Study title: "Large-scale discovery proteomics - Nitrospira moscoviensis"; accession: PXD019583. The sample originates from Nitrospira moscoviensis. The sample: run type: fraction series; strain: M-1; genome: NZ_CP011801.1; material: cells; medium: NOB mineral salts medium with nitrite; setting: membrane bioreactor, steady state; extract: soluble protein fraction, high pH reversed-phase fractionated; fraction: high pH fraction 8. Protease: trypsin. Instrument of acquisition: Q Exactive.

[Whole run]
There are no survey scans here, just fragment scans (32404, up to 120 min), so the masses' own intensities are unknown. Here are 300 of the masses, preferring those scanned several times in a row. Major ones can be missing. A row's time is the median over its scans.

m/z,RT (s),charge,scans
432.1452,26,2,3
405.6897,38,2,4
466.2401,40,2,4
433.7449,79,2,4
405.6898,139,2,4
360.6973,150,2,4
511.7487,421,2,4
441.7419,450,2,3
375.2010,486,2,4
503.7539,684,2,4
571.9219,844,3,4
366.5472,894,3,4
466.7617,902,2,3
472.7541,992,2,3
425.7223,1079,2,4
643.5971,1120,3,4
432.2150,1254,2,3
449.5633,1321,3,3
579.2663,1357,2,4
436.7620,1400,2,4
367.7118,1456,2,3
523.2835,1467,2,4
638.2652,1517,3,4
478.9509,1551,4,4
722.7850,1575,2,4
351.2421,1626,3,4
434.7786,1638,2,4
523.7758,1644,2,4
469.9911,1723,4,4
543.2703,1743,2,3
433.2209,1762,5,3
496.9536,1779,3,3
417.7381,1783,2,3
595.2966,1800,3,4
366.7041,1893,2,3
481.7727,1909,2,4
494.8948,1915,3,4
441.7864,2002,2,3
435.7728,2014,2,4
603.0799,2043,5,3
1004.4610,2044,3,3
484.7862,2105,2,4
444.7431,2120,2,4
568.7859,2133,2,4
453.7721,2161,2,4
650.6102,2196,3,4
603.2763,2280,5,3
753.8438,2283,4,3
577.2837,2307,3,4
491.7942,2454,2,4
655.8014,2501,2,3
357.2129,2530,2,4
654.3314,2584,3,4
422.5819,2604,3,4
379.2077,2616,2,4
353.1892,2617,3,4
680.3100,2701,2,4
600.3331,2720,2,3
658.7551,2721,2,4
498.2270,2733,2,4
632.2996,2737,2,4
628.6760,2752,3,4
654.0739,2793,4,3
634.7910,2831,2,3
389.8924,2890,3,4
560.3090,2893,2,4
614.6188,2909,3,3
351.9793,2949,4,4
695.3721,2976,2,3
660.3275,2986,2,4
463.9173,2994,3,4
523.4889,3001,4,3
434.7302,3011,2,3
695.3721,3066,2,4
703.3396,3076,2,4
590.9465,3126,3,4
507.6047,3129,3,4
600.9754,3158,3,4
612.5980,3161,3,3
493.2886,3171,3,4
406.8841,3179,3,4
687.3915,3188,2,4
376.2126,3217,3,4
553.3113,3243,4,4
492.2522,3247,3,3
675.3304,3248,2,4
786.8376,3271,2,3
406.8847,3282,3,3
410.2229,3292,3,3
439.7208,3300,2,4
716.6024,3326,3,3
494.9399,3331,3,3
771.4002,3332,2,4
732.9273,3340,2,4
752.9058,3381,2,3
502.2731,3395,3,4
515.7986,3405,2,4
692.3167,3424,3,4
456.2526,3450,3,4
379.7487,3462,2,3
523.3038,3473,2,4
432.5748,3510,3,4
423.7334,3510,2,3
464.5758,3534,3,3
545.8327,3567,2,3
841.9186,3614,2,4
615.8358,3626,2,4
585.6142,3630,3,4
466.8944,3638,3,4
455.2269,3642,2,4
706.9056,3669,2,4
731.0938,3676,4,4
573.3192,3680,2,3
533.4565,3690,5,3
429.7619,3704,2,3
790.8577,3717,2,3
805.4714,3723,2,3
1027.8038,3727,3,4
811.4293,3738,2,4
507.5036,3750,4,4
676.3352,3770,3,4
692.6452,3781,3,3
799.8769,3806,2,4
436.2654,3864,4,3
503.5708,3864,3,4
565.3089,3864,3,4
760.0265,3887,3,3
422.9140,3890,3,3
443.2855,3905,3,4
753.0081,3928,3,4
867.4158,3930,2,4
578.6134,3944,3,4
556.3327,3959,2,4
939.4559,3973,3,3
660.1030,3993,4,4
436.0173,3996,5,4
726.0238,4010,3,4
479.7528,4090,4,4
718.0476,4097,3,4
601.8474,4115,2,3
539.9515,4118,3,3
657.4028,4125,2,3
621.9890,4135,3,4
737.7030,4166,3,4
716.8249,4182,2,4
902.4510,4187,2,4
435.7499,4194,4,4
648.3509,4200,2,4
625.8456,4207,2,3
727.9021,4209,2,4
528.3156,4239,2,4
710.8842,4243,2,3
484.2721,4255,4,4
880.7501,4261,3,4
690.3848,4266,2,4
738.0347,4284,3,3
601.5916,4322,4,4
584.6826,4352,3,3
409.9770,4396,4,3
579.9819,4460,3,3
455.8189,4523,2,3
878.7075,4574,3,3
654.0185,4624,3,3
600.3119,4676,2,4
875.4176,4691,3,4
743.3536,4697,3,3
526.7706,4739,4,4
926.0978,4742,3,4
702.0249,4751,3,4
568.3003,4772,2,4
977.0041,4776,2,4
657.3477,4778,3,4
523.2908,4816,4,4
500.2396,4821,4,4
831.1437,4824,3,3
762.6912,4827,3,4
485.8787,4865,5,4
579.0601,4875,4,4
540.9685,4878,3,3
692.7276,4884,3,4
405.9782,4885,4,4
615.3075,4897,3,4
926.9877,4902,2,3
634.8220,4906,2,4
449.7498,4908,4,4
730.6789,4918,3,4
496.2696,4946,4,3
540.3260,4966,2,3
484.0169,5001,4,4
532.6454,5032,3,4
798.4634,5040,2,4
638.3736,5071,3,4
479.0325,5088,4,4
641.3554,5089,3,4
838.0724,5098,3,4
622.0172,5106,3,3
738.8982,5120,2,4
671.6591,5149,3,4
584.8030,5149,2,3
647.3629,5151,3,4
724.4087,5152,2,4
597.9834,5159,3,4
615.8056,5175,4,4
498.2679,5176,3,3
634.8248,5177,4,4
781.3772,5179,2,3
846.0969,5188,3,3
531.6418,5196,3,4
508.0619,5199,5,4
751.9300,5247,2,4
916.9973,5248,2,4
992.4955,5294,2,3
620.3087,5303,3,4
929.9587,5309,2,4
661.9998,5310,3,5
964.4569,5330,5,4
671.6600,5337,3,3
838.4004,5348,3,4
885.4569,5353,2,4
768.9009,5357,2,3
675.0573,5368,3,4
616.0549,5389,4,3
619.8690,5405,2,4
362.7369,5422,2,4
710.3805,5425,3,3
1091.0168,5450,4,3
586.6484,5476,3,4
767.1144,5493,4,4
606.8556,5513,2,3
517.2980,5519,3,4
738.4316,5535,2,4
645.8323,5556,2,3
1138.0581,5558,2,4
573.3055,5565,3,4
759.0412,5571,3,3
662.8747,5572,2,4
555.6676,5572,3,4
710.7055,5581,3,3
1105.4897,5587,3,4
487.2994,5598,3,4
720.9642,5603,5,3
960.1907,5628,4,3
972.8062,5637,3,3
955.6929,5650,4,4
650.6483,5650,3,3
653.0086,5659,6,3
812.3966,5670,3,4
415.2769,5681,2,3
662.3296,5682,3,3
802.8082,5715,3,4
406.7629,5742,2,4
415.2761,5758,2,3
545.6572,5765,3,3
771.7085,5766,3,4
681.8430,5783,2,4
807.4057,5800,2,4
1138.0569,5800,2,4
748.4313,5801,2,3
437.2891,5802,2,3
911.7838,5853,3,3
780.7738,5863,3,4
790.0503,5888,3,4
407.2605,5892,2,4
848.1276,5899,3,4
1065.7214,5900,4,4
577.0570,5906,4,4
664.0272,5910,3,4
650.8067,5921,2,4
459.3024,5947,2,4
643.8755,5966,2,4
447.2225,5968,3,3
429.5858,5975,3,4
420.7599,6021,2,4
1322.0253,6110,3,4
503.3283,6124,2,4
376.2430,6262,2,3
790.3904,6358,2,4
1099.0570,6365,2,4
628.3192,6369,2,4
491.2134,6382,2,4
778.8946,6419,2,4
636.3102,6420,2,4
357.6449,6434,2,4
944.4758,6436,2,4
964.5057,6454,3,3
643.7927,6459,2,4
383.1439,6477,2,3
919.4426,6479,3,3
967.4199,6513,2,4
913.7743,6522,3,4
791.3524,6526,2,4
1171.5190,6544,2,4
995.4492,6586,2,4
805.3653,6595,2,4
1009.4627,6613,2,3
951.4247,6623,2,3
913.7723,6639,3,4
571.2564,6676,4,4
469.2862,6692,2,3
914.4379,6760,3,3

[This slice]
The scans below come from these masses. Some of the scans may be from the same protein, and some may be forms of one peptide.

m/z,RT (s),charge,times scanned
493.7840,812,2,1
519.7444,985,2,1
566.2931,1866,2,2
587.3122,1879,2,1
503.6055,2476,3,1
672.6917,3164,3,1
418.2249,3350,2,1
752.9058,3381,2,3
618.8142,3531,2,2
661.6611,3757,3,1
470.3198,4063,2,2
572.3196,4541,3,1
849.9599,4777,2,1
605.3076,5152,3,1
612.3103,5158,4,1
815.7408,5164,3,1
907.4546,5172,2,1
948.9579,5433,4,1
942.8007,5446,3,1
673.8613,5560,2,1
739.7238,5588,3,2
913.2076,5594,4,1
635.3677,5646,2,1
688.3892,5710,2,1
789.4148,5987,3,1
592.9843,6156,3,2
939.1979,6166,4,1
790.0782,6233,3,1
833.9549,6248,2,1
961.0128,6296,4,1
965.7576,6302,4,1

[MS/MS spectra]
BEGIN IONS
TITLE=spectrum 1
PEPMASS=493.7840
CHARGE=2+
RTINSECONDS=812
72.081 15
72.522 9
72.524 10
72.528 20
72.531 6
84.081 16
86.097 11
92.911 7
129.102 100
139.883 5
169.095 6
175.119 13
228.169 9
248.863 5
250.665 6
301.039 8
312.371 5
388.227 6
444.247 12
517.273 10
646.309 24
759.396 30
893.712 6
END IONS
Annotation:
175.119  y1 +R
388.227  y3 +NV
517.273  y4 +E
646.309  y5 +E
759.396  y6 +I
444.247  y7++ +K
228.169  b2 +VK
72.081  Imm-V
84.081  Imm-K-NH3
86.097  Imm-L/I
Sequence: VKIEENVR, probability 99%

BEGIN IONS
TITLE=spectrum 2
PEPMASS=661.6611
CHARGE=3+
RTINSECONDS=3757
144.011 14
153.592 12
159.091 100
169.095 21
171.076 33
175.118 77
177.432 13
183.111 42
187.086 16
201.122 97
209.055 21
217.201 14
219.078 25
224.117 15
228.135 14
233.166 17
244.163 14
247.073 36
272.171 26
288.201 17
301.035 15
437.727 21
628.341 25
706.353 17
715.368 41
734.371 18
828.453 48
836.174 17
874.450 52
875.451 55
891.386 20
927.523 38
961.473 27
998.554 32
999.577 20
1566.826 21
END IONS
Annotation:
175.118  y1 +R
628.341  y6
715.368  y7 +S
828.453  y8 +L
927.523  y9 +V
998.554  y10 +A
734.371  y14++
201.122  a2
169.095  int. PA
159.091  Imm-W
Sequence: EVWTAC[Carbamidomethyl]THAVLSGPALDR, probability 90%

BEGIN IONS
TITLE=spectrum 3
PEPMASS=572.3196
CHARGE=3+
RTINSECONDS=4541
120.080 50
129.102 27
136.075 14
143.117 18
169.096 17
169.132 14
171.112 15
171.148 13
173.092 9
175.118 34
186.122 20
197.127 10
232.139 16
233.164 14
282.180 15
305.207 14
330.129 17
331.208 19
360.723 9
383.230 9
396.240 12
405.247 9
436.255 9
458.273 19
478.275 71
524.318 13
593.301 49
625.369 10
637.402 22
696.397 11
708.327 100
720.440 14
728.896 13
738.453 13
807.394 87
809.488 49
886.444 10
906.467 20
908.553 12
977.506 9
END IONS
Annotation:
175.118  y1 +R
232.139  y2 +G
331.208  y3 +V
478.275  y4 +F
593.301  y5 +D
708.327  y6 +D
807.394  y7 +V
906.467  y8 +V
977.506  y9 +A
171.112  b2 +LG
524.318  b6
637.402  b7 +I
738.453  b8 +T
809.488  b9 +A
405.247  b9++
908.553  b10 +V
436.255  b5-NH3
720.440  b8-H2O
360.723  b8-H2O++
396.240  b9-H2O++
143.117  a2
169.096  int. PA
173.092  int. TA
186.122  int. GK
282.180  int. PAI
330.129  int. VDD
383.230  int. PAIT
120.080  Imm-F
Sequence: LGGKPAITAVVDDFVGR, probability 99%

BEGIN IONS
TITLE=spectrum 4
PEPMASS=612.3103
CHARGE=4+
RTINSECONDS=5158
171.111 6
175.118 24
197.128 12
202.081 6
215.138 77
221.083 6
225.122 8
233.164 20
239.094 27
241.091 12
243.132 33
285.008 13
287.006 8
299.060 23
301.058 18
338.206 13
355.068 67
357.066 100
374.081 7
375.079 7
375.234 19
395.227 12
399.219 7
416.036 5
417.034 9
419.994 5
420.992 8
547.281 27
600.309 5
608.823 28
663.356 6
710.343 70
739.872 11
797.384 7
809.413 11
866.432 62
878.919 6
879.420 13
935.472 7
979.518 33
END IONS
Annotation:
175.118  y1 +R
608.823  y10++
739.872  y12++ +FD
797.384  y13++ +D
878.919  y14++ +Y
600.309  y10-NH3++
233.164  a2
879.420  y14++ iso1
Sequence: FLLSNLYDFDPAKDRVPYDR at M+2, probability 90%

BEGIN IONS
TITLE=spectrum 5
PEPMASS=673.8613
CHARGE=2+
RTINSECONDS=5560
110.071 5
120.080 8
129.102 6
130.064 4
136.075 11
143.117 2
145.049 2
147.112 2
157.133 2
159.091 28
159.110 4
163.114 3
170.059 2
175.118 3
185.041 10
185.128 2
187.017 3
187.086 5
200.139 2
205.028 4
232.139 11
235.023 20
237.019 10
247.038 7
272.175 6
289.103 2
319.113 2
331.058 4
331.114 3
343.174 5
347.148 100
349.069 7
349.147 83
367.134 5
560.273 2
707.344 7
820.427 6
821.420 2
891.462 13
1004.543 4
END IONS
Annotation:
175.118  y1 +R
232.139  y2 +G
560.273  y5 +NVD
707.344  y6 +F
820.427  y7 +L
891.462  y8 +A
1004.543  y9 +I
343.174  b3 +GVW
129.102  a2
120.080  Imm-F
159.091  Imm-W
Sequence: GVWIALFNVDGR, probability 99%

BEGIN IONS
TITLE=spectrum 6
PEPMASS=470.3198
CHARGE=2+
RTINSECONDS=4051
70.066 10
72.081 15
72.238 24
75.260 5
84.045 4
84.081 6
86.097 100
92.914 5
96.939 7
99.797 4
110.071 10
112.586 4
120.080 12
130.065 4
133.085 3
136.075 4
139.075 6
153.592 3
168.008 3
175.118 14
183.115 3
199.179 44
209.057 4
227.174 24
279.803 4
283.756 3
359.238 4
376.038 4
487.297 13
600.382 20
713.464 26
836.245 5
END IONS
Annotation:
175.118  y1 +R
359.238  y3 +AL
487.297  y4 +Q
600.382  y5 +L
713.464  y6 +I
227.174  b2 +LL
199.179  a2
84.045  Imm-Q-NH3
86.097  Imm-L/I
Sequence: LLILQALR, probability 99%

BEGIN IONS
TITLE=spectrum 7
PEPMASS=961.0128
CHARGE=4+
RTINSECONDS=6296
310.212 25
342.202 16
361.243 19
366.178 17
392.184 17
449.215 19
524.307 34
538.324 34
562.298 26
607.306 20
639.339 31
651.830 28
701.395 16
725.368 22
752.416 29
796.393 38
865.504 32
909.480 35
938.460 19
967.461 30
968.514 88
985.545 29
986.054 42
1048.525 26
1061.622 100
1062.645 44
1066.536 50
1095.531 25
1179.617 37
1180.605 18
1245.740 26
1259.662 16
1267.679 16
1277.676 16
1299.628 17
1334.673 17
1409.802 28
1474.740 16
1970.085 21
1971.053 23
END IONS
Annotation:
361.243  y3 +ITK
524.307  y4 +Y
639.339  y5 +D
752.416  y6 +L
865.504  y7 +L
1061.622  y9 +PV
1245.740  y11 +AL
1970.085  y17
985.545  y17++
1267.679  y22++
968.514  y25+++ +QIQ
938.460  b9
1066.536  b10 +Q
1179.617  b11 +I
1048.525  b10-H2O
310.212  int. LPV
342.202  int. LLD
366.178  int. DLH
449.215  int. PVDH
538.324  int. PVLLD
562.298  int. PVDHL
986.054  y17++ iso1
Sequence: VLTMDLHAGQIQGFFNVPVDHLYALPVLLDYITK, probability 90%

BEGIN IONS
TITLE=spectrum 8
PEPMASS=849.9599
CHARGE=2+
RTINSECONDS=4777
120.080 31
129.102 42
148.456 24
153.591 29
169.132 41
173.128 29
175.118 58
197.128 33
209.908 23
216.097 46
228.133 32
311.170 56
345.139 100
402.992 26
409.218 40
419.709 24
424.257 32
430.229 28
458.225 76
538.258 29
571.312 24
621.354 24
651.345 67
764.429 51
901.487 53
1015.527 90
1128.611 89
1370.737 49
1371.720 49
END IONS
Annotation:
175.118  y1 +R
409.218  y3 +AY
538.258  y4 +E
651.345  y5 +I
764.429  y6 +L
901.487  y7 +H
1015.527  y8 +N
1128.611  y9 +L
621.354  y10++ +I
1370.737  y11 +E
458.225  b4
571.312  b5 +I
311.170  b3-H2O
173.128  a2
430.229  a4
216.097  int. SQ
228.133  int. LN
345.139  int. SQE
Sequence: ISQEILNHLIEAYR, probability 99%

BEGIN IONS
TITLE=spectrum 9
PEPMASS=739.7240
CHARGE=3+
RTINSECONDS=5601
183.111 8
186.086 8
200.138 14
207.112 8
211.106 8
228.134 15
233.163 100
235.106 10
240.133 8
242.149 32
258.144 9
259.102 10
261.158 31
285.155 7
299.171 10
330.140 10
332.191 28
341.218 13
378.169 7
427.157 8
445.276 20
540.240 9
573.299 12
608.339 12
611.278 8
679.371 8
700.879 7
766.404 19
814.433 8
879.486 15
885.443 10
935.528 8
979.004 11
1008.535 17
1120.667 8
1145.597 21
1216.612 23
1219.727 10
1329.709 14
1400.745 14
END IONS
Annotation:
332.191  y3 +GQK
445.276  y4 +L
608.339  y5 +Y
679.371  y6 +A
766.404  y7 +S
879.486  y8 +I
1008.535  y9 +E
1145.597  y10 +H
573.299  y10++
1216.612  y11 +A
1329.709  y12 +L
1400.745  y13 +A
700.879  y13++
814.433  y15++ +NL
979.004  y19++
261.158  b2 +IF
258.144  y2-NH3
233.163  a2
186.086  int. NA
200.138  int. NL-CO
207.112  int. FS-CO
228.134  int. NL
235.106  int. FS
259.102  int. SGN
299.171  int. ANL
330.140  int. SGNA
Sequence: IFSGNANLALAHEISAYLGQK, probability 99%

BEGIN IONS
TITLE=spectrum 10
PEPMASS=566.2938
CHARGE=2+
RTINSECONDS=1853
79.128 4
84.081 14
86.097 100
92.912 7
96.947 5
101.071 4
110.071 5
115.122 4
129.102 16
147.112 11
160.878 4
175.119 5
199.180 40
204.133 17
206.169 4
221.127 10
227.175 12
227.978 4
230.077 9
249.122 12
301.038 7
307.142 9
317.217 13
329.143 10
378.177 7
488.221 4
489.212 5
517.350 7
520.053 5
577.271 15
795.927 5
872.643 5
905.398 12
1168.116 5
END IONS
Annotation:
147.112  y1 +K
307.142  y2 +C[Carbamidomethyl]
378.177  y3 +A
577.271  y5 +AQ
905.398  y8 +DNV
227.175  b2 +LL
129.102  y1-H2O
489.212  y4-NH3
199.180  a2
230.077  int. DN
329.143  int. DNV
84.081  Imm-K-NH3
86.097  Imm-L/I
101.071  Imm-Q
Sequence: LLDNVAQAC[Carbamidomethyl]K, probability 99%

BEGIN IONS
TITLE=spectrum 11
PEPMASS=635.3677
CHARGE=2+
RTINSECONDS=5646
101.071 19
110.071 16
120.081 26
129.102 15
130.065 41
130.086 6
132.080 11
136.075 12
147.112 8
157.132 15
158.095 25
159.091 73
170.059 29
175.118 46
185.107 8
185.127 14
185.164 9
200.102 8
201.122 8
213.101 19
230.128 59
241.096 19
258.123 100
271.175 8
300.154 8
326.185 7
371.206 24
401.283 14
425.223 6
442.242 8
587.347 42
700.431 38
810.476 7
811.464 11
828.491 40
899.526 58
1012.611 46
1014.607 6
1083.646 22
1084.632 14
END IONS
Annotation:
175.118  y1 +R
401.283  y3 +LI
587.347  y5 +GE
700.431  y6 +L
828.491  y7 +Q
899.526  y8 +A
1012.611  y9 +L
1083.646  y10 +A
258.123  b2 +WA
371.206  b3 +L
442.242  b4 +A
271.175  y2-NH3
810.476  y7-H2O
811.464  y7-NH3
230.128  a2
157.132  int. AL-CO
185.127  int. AL
200.102  int. AQ
300.154  int. LGE
101.071  Imm-Q
159.091  Imm-W
Sequence: WALAQLGELIR, probability 99%

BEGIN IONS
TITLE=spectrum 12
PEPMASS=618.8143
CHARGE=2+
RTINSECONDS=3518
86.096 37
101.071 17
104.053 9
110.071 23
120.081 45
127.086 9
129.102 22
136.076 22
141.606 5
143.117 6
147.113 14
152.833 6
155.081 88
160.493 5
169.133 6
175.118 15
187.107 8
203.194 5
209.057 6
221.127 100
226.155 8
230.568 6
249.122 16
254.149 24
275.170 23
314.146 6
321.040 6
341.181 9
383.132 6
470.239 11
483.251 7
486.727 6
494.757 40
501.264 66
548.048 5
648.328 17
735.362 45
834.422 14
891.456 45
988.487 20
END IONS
Annotation:
147.113  y1 +K
275.170  y3 +GA
501.264  y5 +PE
648.328  y6 +F
735.362  y7 +S
834.422  y8 +V
891.456  y9 +G
988.487  y10 +P
494.757  y10++
249.122  b2 +TF
129.102  y1-H2O
483.251  y5-H2O
221.127  a2
127.086  int. PG-CO
155.081  int. PG
187.107  int. VS
254.149  int. PGV
341.181  int. PGVS
120.081  Imm-F
Sequence: TFPGVSFPEGAK, probability 99%

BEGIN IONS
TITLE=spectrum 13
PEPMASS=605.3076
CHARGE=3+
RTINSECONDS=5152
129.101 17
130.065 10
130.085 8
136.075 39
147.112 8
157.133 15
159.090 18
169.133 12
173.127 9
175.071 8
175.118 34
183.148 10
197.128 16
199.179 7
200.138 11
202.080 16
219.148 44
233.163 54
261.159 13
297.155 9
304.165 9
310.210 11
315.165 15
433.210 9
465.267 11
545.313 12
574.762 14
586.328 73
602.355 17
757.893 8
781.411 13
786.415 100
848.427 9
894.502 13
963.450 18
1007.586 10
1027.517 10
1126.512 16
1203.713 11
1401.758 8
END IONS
Annotation:
175.118  y1 +R
586.328  y5
848.427  y7 +FD
963.450  y8 +D
1126.512  y9 +Y
261.159  b2 +FL
233.163  a2
297.155  int. LSN-H2O
315.165  int. LSN
136.075  Imm-Y
Sequence: FLLSNLYDFDPAKDR, probability 90%

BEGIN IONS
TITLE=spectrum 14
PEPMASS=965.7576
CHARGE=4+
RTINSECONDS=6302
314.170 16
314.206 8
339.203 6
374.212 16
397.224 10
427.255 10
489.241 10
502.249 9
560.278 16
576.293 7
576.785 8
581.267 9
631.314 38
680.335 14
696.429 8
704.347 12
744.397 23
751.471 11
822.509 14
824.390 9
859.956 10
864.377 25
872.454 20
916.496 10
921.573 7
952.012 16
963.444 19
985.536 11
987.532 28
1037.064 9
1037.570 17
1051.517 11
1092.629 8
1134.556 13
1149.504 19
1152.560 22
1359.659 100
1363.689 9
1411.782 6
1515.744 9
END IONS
Annotation:
576.293  y5
704.347  y7 +GA
864.377  y8 +C[Carbamidomethyl]
963.444  y9 +V
1359.659  y12 +PIW
680.335  y12++
1515.744  y14 +GV
581.267  b6
824.390  b9 +SGV
1051.517  b11 +NL
1152.560  b12 +T
576.785  b12++
859.956  b17++
916.496  b18++ +L
952.012  b19++ +A
987.532  b20++ +A
1037.064  b21++ +V
1134.556  b12-H2O
397.224  int. PIW
1037.570  b21++ iso1
Sequence: GTADHVSGVNLTPLKDLLAAVQAAGVPIWVC[Carbamidomethyl]GAC[Carbamidomethyl]AVAR at M+2, probability 90%

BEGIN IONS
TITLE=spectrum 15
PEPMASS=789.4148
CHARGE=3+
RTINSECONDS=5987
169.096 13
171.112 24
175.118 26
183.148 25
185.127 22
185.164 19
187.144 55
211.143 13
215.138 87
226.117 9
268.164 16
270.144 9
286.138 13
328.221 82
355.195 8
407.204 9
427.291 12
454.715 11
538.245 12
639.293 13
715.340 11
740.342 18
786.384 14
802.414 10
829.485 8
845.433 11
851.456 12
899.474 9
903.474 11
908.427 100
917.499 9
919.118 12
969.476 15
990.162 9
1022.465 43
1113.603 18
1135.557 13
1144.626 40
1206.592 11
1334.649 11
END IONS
Annotation:
175.118  y1 +R
407.204  y3 +MT
538.245  y4 +M
639.293  y5 +T
740.342  y6 +T
908.427  y8 +PA
454.715  y8++
1022.465  y9 +N
1135.557  y10 +L
1206.592  y11 +A
1334.649  y12 +Q
215.138  b2 +TL
328.221  b3 +L
427.291  b4 +V
187.144  a2
169.096  int. PA
171.112  int. LG
183.148  int. PL-CO
185.127  int. AL
211.143  int. PL
268.164  int. PLG
270.144  int. PAT
355.195  int. PLGS
Sequence: TLLVPLGSTM[Oxidation]QALNPATTMMTR at M+3, probability 90%

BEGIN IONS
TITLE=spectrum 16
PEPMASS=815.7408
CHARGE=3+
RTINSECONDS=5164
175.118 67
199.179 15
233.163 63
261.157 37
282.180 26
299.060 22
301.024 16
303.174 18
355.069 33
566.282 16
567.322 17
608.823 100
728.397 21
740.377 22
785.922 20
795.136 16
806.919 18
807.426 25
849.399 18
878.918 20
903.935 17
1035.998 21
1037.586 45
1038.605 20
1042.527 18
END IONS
Annotation:
175.118  y1 +R
608.823  y10++
878.918  y14++
1035.998  y17++ +SNL
261.157  b2 +FL
233.163  a2
Sequence: FLLSNLYDFDPAKDRVPYDR at M+1, probability 90%

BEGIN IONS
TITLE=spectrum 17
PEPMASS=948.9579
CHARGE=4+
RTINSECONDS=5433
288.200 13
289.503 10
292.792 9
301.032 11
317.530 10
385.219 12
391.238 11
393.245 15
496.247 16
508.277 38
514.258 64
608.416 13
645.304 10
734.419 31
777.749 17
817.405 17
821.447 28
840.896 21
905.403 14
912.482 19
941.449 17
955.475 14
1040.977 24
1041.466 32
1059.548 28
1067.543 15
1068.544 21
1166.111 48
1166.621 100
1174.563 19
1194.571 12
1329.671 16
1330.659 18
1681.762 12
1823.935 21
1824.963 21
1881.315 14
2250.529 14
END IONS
Annotation:
734.419  y6
821.447  y7 +S
1059.548  y9 +HT
1174.563  y10 +D
645.304  y11++ +D
840.896  y14++ +VEY
905.403  y15++ +E
1040.977  y18++ +AEA
608.416  b6
1166.621  b10-NH3
Sequence: GLKPVLWC[Carbamidomethyl]TQDQTALAEAEVEYDDHTSPSIYVR at M+1, probability 90%

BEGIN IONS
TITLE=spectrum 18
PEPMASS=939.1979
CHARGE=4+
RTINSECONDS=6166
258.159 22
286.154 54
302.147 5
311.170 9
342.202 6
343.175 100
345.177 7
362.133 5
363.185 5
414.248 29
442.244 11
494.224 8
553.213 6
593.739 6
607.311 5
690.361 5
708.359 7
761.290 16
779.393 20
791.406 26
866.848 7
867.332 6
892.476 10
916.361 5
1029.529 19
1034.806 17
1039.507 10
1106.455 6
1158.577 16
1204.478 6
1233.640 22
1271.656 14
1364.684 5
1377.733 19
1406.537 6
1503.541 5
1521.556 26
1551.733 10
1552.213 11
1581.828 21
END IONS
Annotation:
363.185  y3 +ESK
494.224  y4 +M
607.311  y5 +L
708.359  y6 +T
779.393  y7 +A
892.476  y8 +I
1029.529  y9 +H
1158.577  y10 +E
1271.656  y11 +I
1581.828  y14 +PNV
791.406  y14++
1034.806  y28+++
286.154  b2 +VW
343.175  b3 +G
442.244  b4 +V
345.177  y3-H2O
258.159  a2
414.248  a4
302.147  int. PGF
311.170  int. PNV
342.202  int. VIE
Sequence: VWGVPIPGFTC[Carbamidomethyl]GSC[Carbamidomethyl]HTVMADPNVIEHIATLMESK, probability 90%

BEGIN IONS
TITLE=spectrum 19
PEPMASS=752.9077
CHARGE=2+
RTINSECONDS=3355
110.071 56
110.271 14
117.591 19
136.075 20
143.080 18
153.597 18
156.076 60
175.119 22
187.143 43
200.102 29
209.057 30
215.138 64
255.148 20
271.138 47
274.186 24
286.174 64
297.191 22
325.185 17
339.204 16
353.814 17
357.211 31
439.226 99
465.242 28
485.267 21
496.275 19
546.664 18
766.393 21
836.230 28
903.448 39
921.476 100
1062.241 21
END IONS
Annotation:
156.076  y1 +H
255.148  y2 +V
439.226  y4 +PS
921.476  y10
215.138  b2 +TL
286.174  b3 +A
357.211  b4 +A
485.267  b5 +Q
339.204  b4-H2O
187.143  a2
143.080  int. AA
200.102  int. AQ
271.138  int. AAQ
325.185  int. QVP
110.071  Imm-H
Sequence: TLAAQVPGGLGTPSVH, probability 99%

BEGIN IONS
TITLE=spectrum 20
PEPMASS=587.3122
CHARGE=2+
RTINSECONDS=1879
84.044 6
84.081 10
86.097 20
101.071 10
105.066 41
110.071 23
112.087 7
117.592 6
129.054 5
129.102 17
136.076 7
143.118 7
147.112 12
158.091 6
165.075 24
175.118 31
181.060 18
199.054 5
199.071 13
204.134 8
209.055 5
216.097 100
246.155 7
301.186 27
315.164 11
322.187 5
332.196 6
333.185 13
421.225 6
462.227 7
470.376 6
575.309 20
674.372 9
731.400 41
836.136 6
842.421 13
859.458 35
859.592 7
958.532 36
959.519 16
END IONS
Annotation:
175.118  y1 +R
333.185  y3 +AS
462.227  y4 +E
575.309  y5 +L
674.372  y6 +V
731.400  y7 +G
859.458  y8 +Q
958.532  y9 +V
216.097  b2 +SQ
315.164  b3 +V
158.091  y1-NH3
842.421  y8-NH3
421.225  y8-H2O++
199.071  b2-NH3
84.044  Imm-E-H2O
86.097  Imm-L/I
101.071  Imm-Q
112.087  Imm-R-NH3
Sequence: SQVQGVLEASR, probability 99%

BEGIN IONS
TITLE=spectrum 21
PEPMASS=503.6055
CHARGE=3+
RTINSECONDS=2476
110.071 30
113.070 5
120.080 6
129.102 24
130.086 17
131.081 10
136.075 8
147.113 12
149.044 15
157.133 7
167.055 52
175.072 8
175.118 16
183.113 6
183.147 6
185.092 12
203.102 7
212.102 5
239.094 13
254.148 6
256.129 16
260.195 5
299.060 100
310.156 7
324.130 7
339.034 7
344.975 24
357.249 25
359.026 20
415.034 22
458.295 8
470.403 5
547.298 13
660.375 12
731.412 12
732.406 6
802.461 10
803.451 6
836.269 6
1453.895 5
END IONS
Annotation:
147.113  y1 +K
260.195  y2 +L
357.249  y3 +P
458.295  y4 +T
129.102  y1-H2O
130.086  y1-NH3
212.102  b3-H2O
131.081  a2
110.071  Imm-H
Sequence: GTADHVSGVNLTPLK, probability 90%

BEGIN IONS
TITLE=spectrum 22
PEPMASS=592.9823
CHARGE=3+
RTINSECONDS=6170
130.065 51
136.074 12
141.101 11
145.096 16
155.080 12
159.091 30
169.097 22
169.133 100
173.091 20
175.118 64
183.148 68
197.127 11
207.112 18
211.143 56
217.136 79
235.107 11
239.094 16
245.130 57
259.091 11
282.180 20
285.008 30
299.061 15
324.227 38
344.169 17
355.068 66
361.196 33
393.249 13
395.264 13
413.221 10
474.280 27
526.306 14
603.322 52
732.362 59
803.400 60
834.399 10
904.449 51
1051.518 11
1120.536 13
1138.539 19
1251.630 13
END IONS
Annotation:
175.118  y1 +R
361.196  y2 +W
474.280  y3 +L
603.322  y4 +E
732.362  y5 +E
803.400  y6 +A
904.449  y7 +T
1051.518  y8 +F
1138.539  y9 +S
1251.630  y10 +L
245.130  b2 +LM
413.221  b4 +AP
526.306  b5 +I
344.169  y2-NH3
1120.536  y9-H2O
217.136  a2
141.101  int. AP-CO
145.096  int. TA-CO
155.080  int. TA-H2O
169.097  int. AP
173.091  int. TA
183.148  int. PI-CO
207.112  int. SF-CO
211.143  int. PI
235.107  int. SF
259.091  int. EE
282.180  int. API
324.227  int. PIL
395.264  int. APIL
159.091  Imm-W
Sequence: LMAPILSFTAEELWR, probability 99%

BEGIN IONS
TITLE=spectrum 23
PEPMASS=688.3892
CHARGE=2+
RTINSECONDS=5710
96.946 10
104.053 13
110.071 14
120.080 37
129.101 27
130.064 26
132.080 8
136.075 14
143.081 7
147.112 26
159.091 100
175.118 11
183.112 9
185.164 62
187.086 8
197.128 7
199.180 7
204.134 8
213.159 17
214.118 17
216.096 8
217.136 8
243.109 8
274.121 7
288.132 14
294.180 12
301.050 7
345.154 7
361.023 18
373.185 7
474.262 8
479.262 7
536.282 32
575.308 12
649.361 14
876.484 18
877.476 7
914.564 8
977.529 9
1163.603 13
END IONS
Annotation:
147.112  y1 +K
294.180  y2 +F
479.262  y4 +NA
536.282  y5 +G
649.361  y6 +L
876.484  y8 +NL
977.529  y9 +T
1163.603  y10 +W
213.159  b2 +LV
129.101  y1-H2O
185.164  a2
216.096  int. TN
243.109  int. GNA
288.132  int. WT
120.080  Imm-F
159.091  Imm-W
Sequence: LVWTNLLGNAFK, probability 99%

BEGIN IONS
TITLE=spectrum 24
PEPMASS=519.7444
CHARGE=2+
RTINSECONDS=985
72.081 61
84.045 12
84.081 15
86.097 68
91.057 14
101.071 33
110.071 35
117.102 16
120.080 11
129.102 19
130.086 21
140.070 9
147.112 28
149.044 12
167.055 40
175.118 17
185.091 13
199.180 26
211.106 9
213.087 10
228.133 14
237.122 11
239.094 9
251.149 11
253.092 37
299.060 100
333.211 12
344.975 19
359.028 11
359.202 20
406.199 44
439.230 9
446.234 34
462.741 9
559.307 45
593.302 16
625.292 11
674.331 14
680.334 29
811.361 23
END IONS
Annotation:
175.118  y1 +R
359.202  y3 +PS
446.234  y4 +S
593.302  y5 +F
680.334  y6 +S
213.087  b2-H2O
84.045  Imm-E-H2O
101.071  Imm-Q
120.080  Imm-F
Sequence: ETQSFSPSR, probability 85%; or VQADADTYR, probability 10%

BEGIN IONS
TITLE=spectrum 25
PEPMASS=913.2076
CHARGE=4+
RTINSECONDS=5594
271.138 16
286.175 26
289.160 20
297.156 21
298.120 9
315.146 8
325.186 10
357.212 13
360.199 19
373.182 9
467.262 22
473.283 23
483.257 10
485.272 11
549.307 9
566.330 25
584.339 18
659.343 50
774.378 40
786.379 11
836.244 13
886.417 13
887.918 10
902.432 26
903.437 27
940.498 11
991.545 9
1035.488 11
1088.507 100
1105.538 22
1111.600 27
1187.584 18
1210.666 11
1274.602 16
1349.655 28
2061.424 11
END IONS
Annotation:
289.160  y2 +NR
360.199  y3 +A
473.283  y4 +L
659.343  y6 +GE
774.378  y7 +D
902.432  y8 +Q
1088.507  y9 +W
1187.584  y10 +V
1274.602  y11 +S
286.175  b3 +TLA
357.212  b4 +A
485.272  b5 +Q
584.339  b6 +V
467.262  b5-H2O
566.330  b6-H2O
271.138  int. AAQ
297.156  int. PQA
315.146  int. WQ
325.186  int. QVP
483.257  int. PGGLGT
903.437  y8 iso1
Sequence: TLAAQVPGGLGTPSVHM[Oxidation]APFPQAESVWQDGELANR at M+2, probability 80%; or TLAAQVP[Oxidation]GGLGTPSVHMAPFPQAESVWQDGELANR at M+2, probability 5%

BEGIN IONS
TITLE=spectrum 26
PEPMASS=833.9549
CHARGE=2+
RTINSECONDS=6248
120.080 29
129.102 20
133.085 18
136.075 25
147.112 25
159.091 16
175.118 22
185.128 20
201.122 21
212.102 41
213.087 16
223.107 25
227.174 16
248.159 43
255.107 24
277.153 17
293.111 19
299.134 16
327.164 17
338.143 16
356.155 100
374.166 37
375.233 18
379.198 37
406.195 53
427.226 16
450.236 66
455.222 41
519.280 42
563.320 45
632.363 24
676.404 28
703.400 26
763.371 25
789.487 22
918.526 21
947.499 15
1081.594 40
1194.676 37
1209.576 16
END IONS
Annotation:
147.112  y1 +K
248.159  y2 +T
379.198  y3 +M
450.236  y4 +A
563.320  y5 +L
676.404  y6 +L
789.487  y7 +I
918.526  y8 +E
1081.594  y9 +Y
1194.676  y10 +L
374.166  b4
129.102  y1-H2O
255.107  b3-H2O
356.155  b4-H2O
455.222  b5-H2O
185.128  int. LA
201.122  int. TV
227.174  int. IL
277.153  int. LY
293.111  int. YE
406.195  int. LYE
519.280  int. LYEI
136.075  Imm-Y
Sequence: GSQTVLYEILLAMTK, probability 99%

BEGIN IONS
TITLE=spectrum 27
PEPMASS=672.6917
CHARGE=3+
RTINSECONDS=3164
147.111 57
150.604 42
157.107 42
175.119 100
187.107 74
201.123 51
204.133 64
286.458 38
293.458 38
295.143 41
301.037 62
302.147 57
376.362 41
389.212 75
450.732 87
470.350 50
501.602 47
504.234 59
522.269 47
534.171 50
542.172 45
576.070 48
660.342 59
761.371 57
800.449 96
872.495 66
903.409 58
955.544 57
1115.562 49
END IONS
Annotation:
147.111  y1 +K
204.133  y2 +G
389.212  y4 +GQ
504.234  y5 +D
522.269  y10++
660.342  b6
872.495  b8 +VL
187.107  y2-NH3
Sequence: RAPYTAVLTHGFVVDGQGK, probability 90%

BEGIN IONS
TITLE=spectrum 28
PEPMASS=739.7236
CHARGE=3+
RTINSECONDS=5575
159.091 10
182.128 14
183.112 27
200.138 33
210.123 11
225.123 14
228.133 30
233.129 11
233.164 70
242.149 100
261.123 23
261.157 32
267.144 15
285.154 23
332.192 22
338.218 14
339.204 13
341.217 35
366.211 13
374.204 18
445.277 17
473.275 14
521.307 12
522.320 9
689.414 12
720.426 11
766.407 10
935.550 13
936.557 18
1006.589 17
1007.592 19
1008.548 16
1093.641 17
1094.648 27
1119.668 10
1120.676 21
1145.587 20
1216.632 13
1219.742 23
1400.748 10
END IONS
Same precursor as scan 9 and at about the same time. Shared peaks include that scan's b2, y3, y4, y7, y9, y10, y11 and y13.
Annotation:
332.192  y3 +GQK
445.277  y4 +L
766.407  y7 +SAY
1008.548  y9 +EI
1145.587  y10 +H
1216.632  y11 +A
1400.748  y13 +AL
261.157  b2 +IF
233.164  a2
Sequence: IFSGNANLALAHEISAYLGQK, probability 90%

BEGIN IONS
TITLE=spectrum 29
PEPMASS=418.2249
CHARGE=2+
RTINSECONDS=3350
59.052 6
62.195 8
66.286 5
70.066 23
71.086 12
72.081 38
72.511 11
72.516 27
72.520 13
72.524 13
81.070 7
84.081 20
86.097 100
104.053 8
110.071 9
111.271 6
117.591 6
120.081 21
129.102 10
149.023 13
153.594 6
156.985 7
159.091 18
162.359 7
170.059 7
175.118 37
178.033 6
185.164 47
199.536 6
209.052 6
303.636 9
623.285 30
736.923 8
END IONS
Annotation:
175.118  y1 +R
84.081  Imm-K-NH3
104.053  Imm-M
Sequence: KAASTMAR, probability 30%

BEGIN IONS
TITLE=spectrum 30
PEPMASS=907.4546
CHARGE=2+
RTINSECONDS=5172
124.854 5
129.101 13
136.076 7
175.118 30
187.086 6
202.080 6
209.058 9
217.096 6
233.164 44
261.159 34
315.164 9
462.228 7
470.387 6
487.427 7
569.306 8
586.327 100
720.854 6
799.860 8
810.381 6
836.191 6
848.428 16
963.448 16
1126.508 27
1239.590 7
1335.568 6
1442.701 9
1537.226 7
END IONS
Same neutral mass as scan 13, at another charge and at about the same time. The peaks in common include that scan's b2, y1, y5, y7, y8 and y9.
Annotation:
175.118  y1 +R
586.327  y5
848.428  y7 +FD
963.448  y8 +D
1126.508  y9 +Y
1239.590  y10 +L
261.159  b2 +FL
569.306  y5-NH3
233.164  a2
202.080  int. SN
315.164  int. LSN
136.076  Imm-Y
Sequence: FLLSNLYDFDPAKDR, probability 99%

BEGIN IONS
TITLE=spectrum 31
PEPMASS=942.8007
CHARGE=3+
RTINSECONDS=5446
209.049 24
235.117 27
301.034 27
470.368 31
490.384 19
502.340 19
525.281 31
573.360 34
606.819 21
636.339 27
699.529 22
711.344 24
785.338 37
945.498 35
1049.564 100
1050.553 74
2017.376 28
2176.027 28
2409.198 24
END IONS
Annotation:
502.340  y4
1049.564  y9
525.281  y9++
2409.198  y20
Sequence: LGVFGEWQHPYLTM[Oxidation]TPSYEATIIR at M+1, probability 55%

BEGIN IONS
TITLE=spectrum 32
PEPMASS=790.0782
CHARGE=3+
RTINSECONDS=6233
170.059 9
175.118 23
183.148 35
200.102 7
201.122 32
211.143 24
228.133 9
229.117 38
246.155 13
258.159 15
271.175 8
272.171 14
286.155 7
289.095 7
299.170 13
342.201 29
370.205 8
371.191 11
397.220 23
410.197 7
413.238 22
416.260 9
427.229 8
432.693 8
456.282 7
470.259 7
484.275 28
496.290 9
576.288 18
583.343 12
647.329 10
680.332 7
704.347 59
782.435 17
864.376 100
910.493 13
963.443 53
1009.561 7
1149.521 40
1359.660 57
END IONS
Annotation:
175.118  y1 +R
246.155  y2 +A
416.260  y4 +AV
576.288  y5 +C[Carbamidomethyl]
647.329  y6 +A
704.347  y7 +G
864.376  y8 +C[Carbamidomethyl]
432.693  y8++
963.443  y9 +V
1149.521  y10 +W
1359.660  y12 +PI
680.332  y12++
229.117  b2 +DL
342.201  b3 +L
413.238  b4 +A
484.275  b5 +A
583.343  b6 +V
782.435  b8 +QA
910.493  b10 +AG
1009.561  b11 +V
201.122  a2
456.282  a5
183.148  int. PI-CO
200.102  int. QA
211.143  int. PI
228.133  int. VQ
258.159  int. WV-CO
286.155  int. WV
289.095  int. C[Carbamidomethyl]GA
299.170  int. AVQ
370.205  int. AAVQ
397.220  int. PIW
496.290  int. VPIW
Sequence: DLLAAVQAAGVPIWVC[Carbamidomethyl]GAC[Carbamidomethyl]AVAR, probability 99%

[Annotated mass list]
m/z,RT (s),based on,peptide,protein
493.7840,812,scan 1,VKIEENVR,prsA
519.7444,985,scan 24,ETQSFSPSR,-
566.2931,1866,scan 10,LLDNVAQAC[Carbamidomethyl]K,ileS
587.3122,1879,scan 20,SQVQGVLEASR,ileS
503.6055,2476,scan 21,GTADHVSGVNLTPLK,Uncharacterized protein (A0A0K2GI95)
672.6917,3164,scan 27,RAPYTAVLTHGFVVDGQGK,ileS
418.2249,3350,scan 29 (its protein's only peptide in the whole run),KAASTMAR (only a guess),"Lipopolysaccharide biosynthesis protein RfbH (A0A0K2GC86), if the peptide is right (rests on one peptide)"
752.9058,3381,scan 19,TLAAQVPGGLGTPSVH,ileS
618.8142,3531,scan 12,TFPGVSFPEGAK,ileS
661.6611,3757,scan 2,EVWTAC[Carbamidomethyl]THAVLSGPALDR,prsA
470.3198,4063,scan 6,LLILQALR,Uncharacterized protein (A0A0K2G8Z6)
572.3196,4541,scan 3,LGGKPAITAVVDDFVGR,Hemoglobin-like protein HbN (Modular protein) (Modular protein) (A0A0K2GHS1) (or a close relative)
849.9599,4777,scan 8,ISQEILNHLIEAYR,ileS
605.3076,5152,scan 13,FLLSNLYDFDPAKDR,ileS
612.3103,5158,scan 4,FLLSNLYDFDPAKDRVPYDR at M+2,ileS
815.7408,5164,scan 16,FLLSNLYDFDPAKDRVPYDR at M+1,ileS
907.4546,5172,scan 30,FLLSNLYDFDPAKDR,ileS
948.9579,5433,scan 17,GLKPVLWC[Carbamidomethyl]TQDQTALAEAEVEYDDHTSPSIYVR at M+1,ileS
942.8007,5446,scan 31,LGVFGEWQHPYLTM[Oxidation]TPSYEATIIR at M+1 (uncertain),"ileS, if the peptide is right"
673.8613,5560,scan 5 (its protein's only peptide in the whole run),GVWIALFNVDGR,Putative Rieske-type ferredoxin (A0A0K2GC21) (rests on one peptide)
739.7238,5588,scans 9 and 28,IFSGNANLALAHEISAYLGQK,prsA
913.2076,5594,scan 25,TLAAQVPGGLGTPSVHM[Oxidation]APFPQAESVWQDGELANR at M+2 (site uncertain),ileS
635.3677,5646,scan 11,WALAQLGELIR,ileS
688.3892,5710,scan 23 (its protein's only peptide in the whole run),LVWTNLLGNAFK,histidine kinase (A0A0K2GEP9) (rests on one peptide)
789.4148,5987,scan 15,TLLVPLGSTM[Oxidation]QALNPATTMMTR at M+3,Uncharacterized protein (A0A0K2G8Z6)
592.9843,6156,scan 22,LMAPILSFTAEELWR,ileS
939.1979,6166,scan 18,VWGVPIPGFTC[Carbamidomethyl]GSC[Carbamidomethyl]HTVMADPNVIEHIATLMESK,ileS
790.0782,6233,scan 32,DLLAAVQAAGVPIWVC[Carbamidomethyl]GAC[Carbamidomethyl]AVAR,Uncharacterized protein (A0A0K2GI95)
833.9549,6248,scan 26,GSQTVLYEILLAMTK,ileS
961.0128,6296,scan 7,VLTMDLHAGQIQGFFNVPVDHLYALPVLLDYITK,prsA
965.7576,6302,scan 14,GTADHVSGVNLTPLKDLLAAVQAAGVPIWVC[Carbamidomethyl]GAC[Carbamidomethyl]AVAR at M+2,Uncharacterized protein (A0A0K2GI95)

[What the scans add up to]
- Scans 1, 2, 7, 9 and 28: 4 peptides of Ribose-phosphate pyrophosphokinase (prsA, A0A0K2G8Y7). These scans cover residues 7-27, 43-50, 125-158 and 242-259 of its 313 residues.
- Scans 4, 8, 10, 11, 12, 13, 16, 17, 18, 19, 20, 22, 25, 26, 27 and 30: 14 peptides of Isoleucine--tRNA ligase (ileS, A0A0K2G8W7). These scans cover residues 180-212, 225-236, 280-289, 480-513, 597-615, 654-667, 675-694, 701-711, 761-825 and 834-844 of its 937 residues. Scan 31 may belong here too.
- Scans 6 and 15: 2 peptides of Uncharacterized protein (NITMOv2_1004, A0A0K2G8Z6). These scans cover residues 487-494 and 596-617 of its 1050 residues.
- Scans 14, 21 and 32: 3 peptides of Uncharacterized protein (NITMOv2_3952, A0A0K2GI95). These scans cover residues 50-87 of its 119 residues.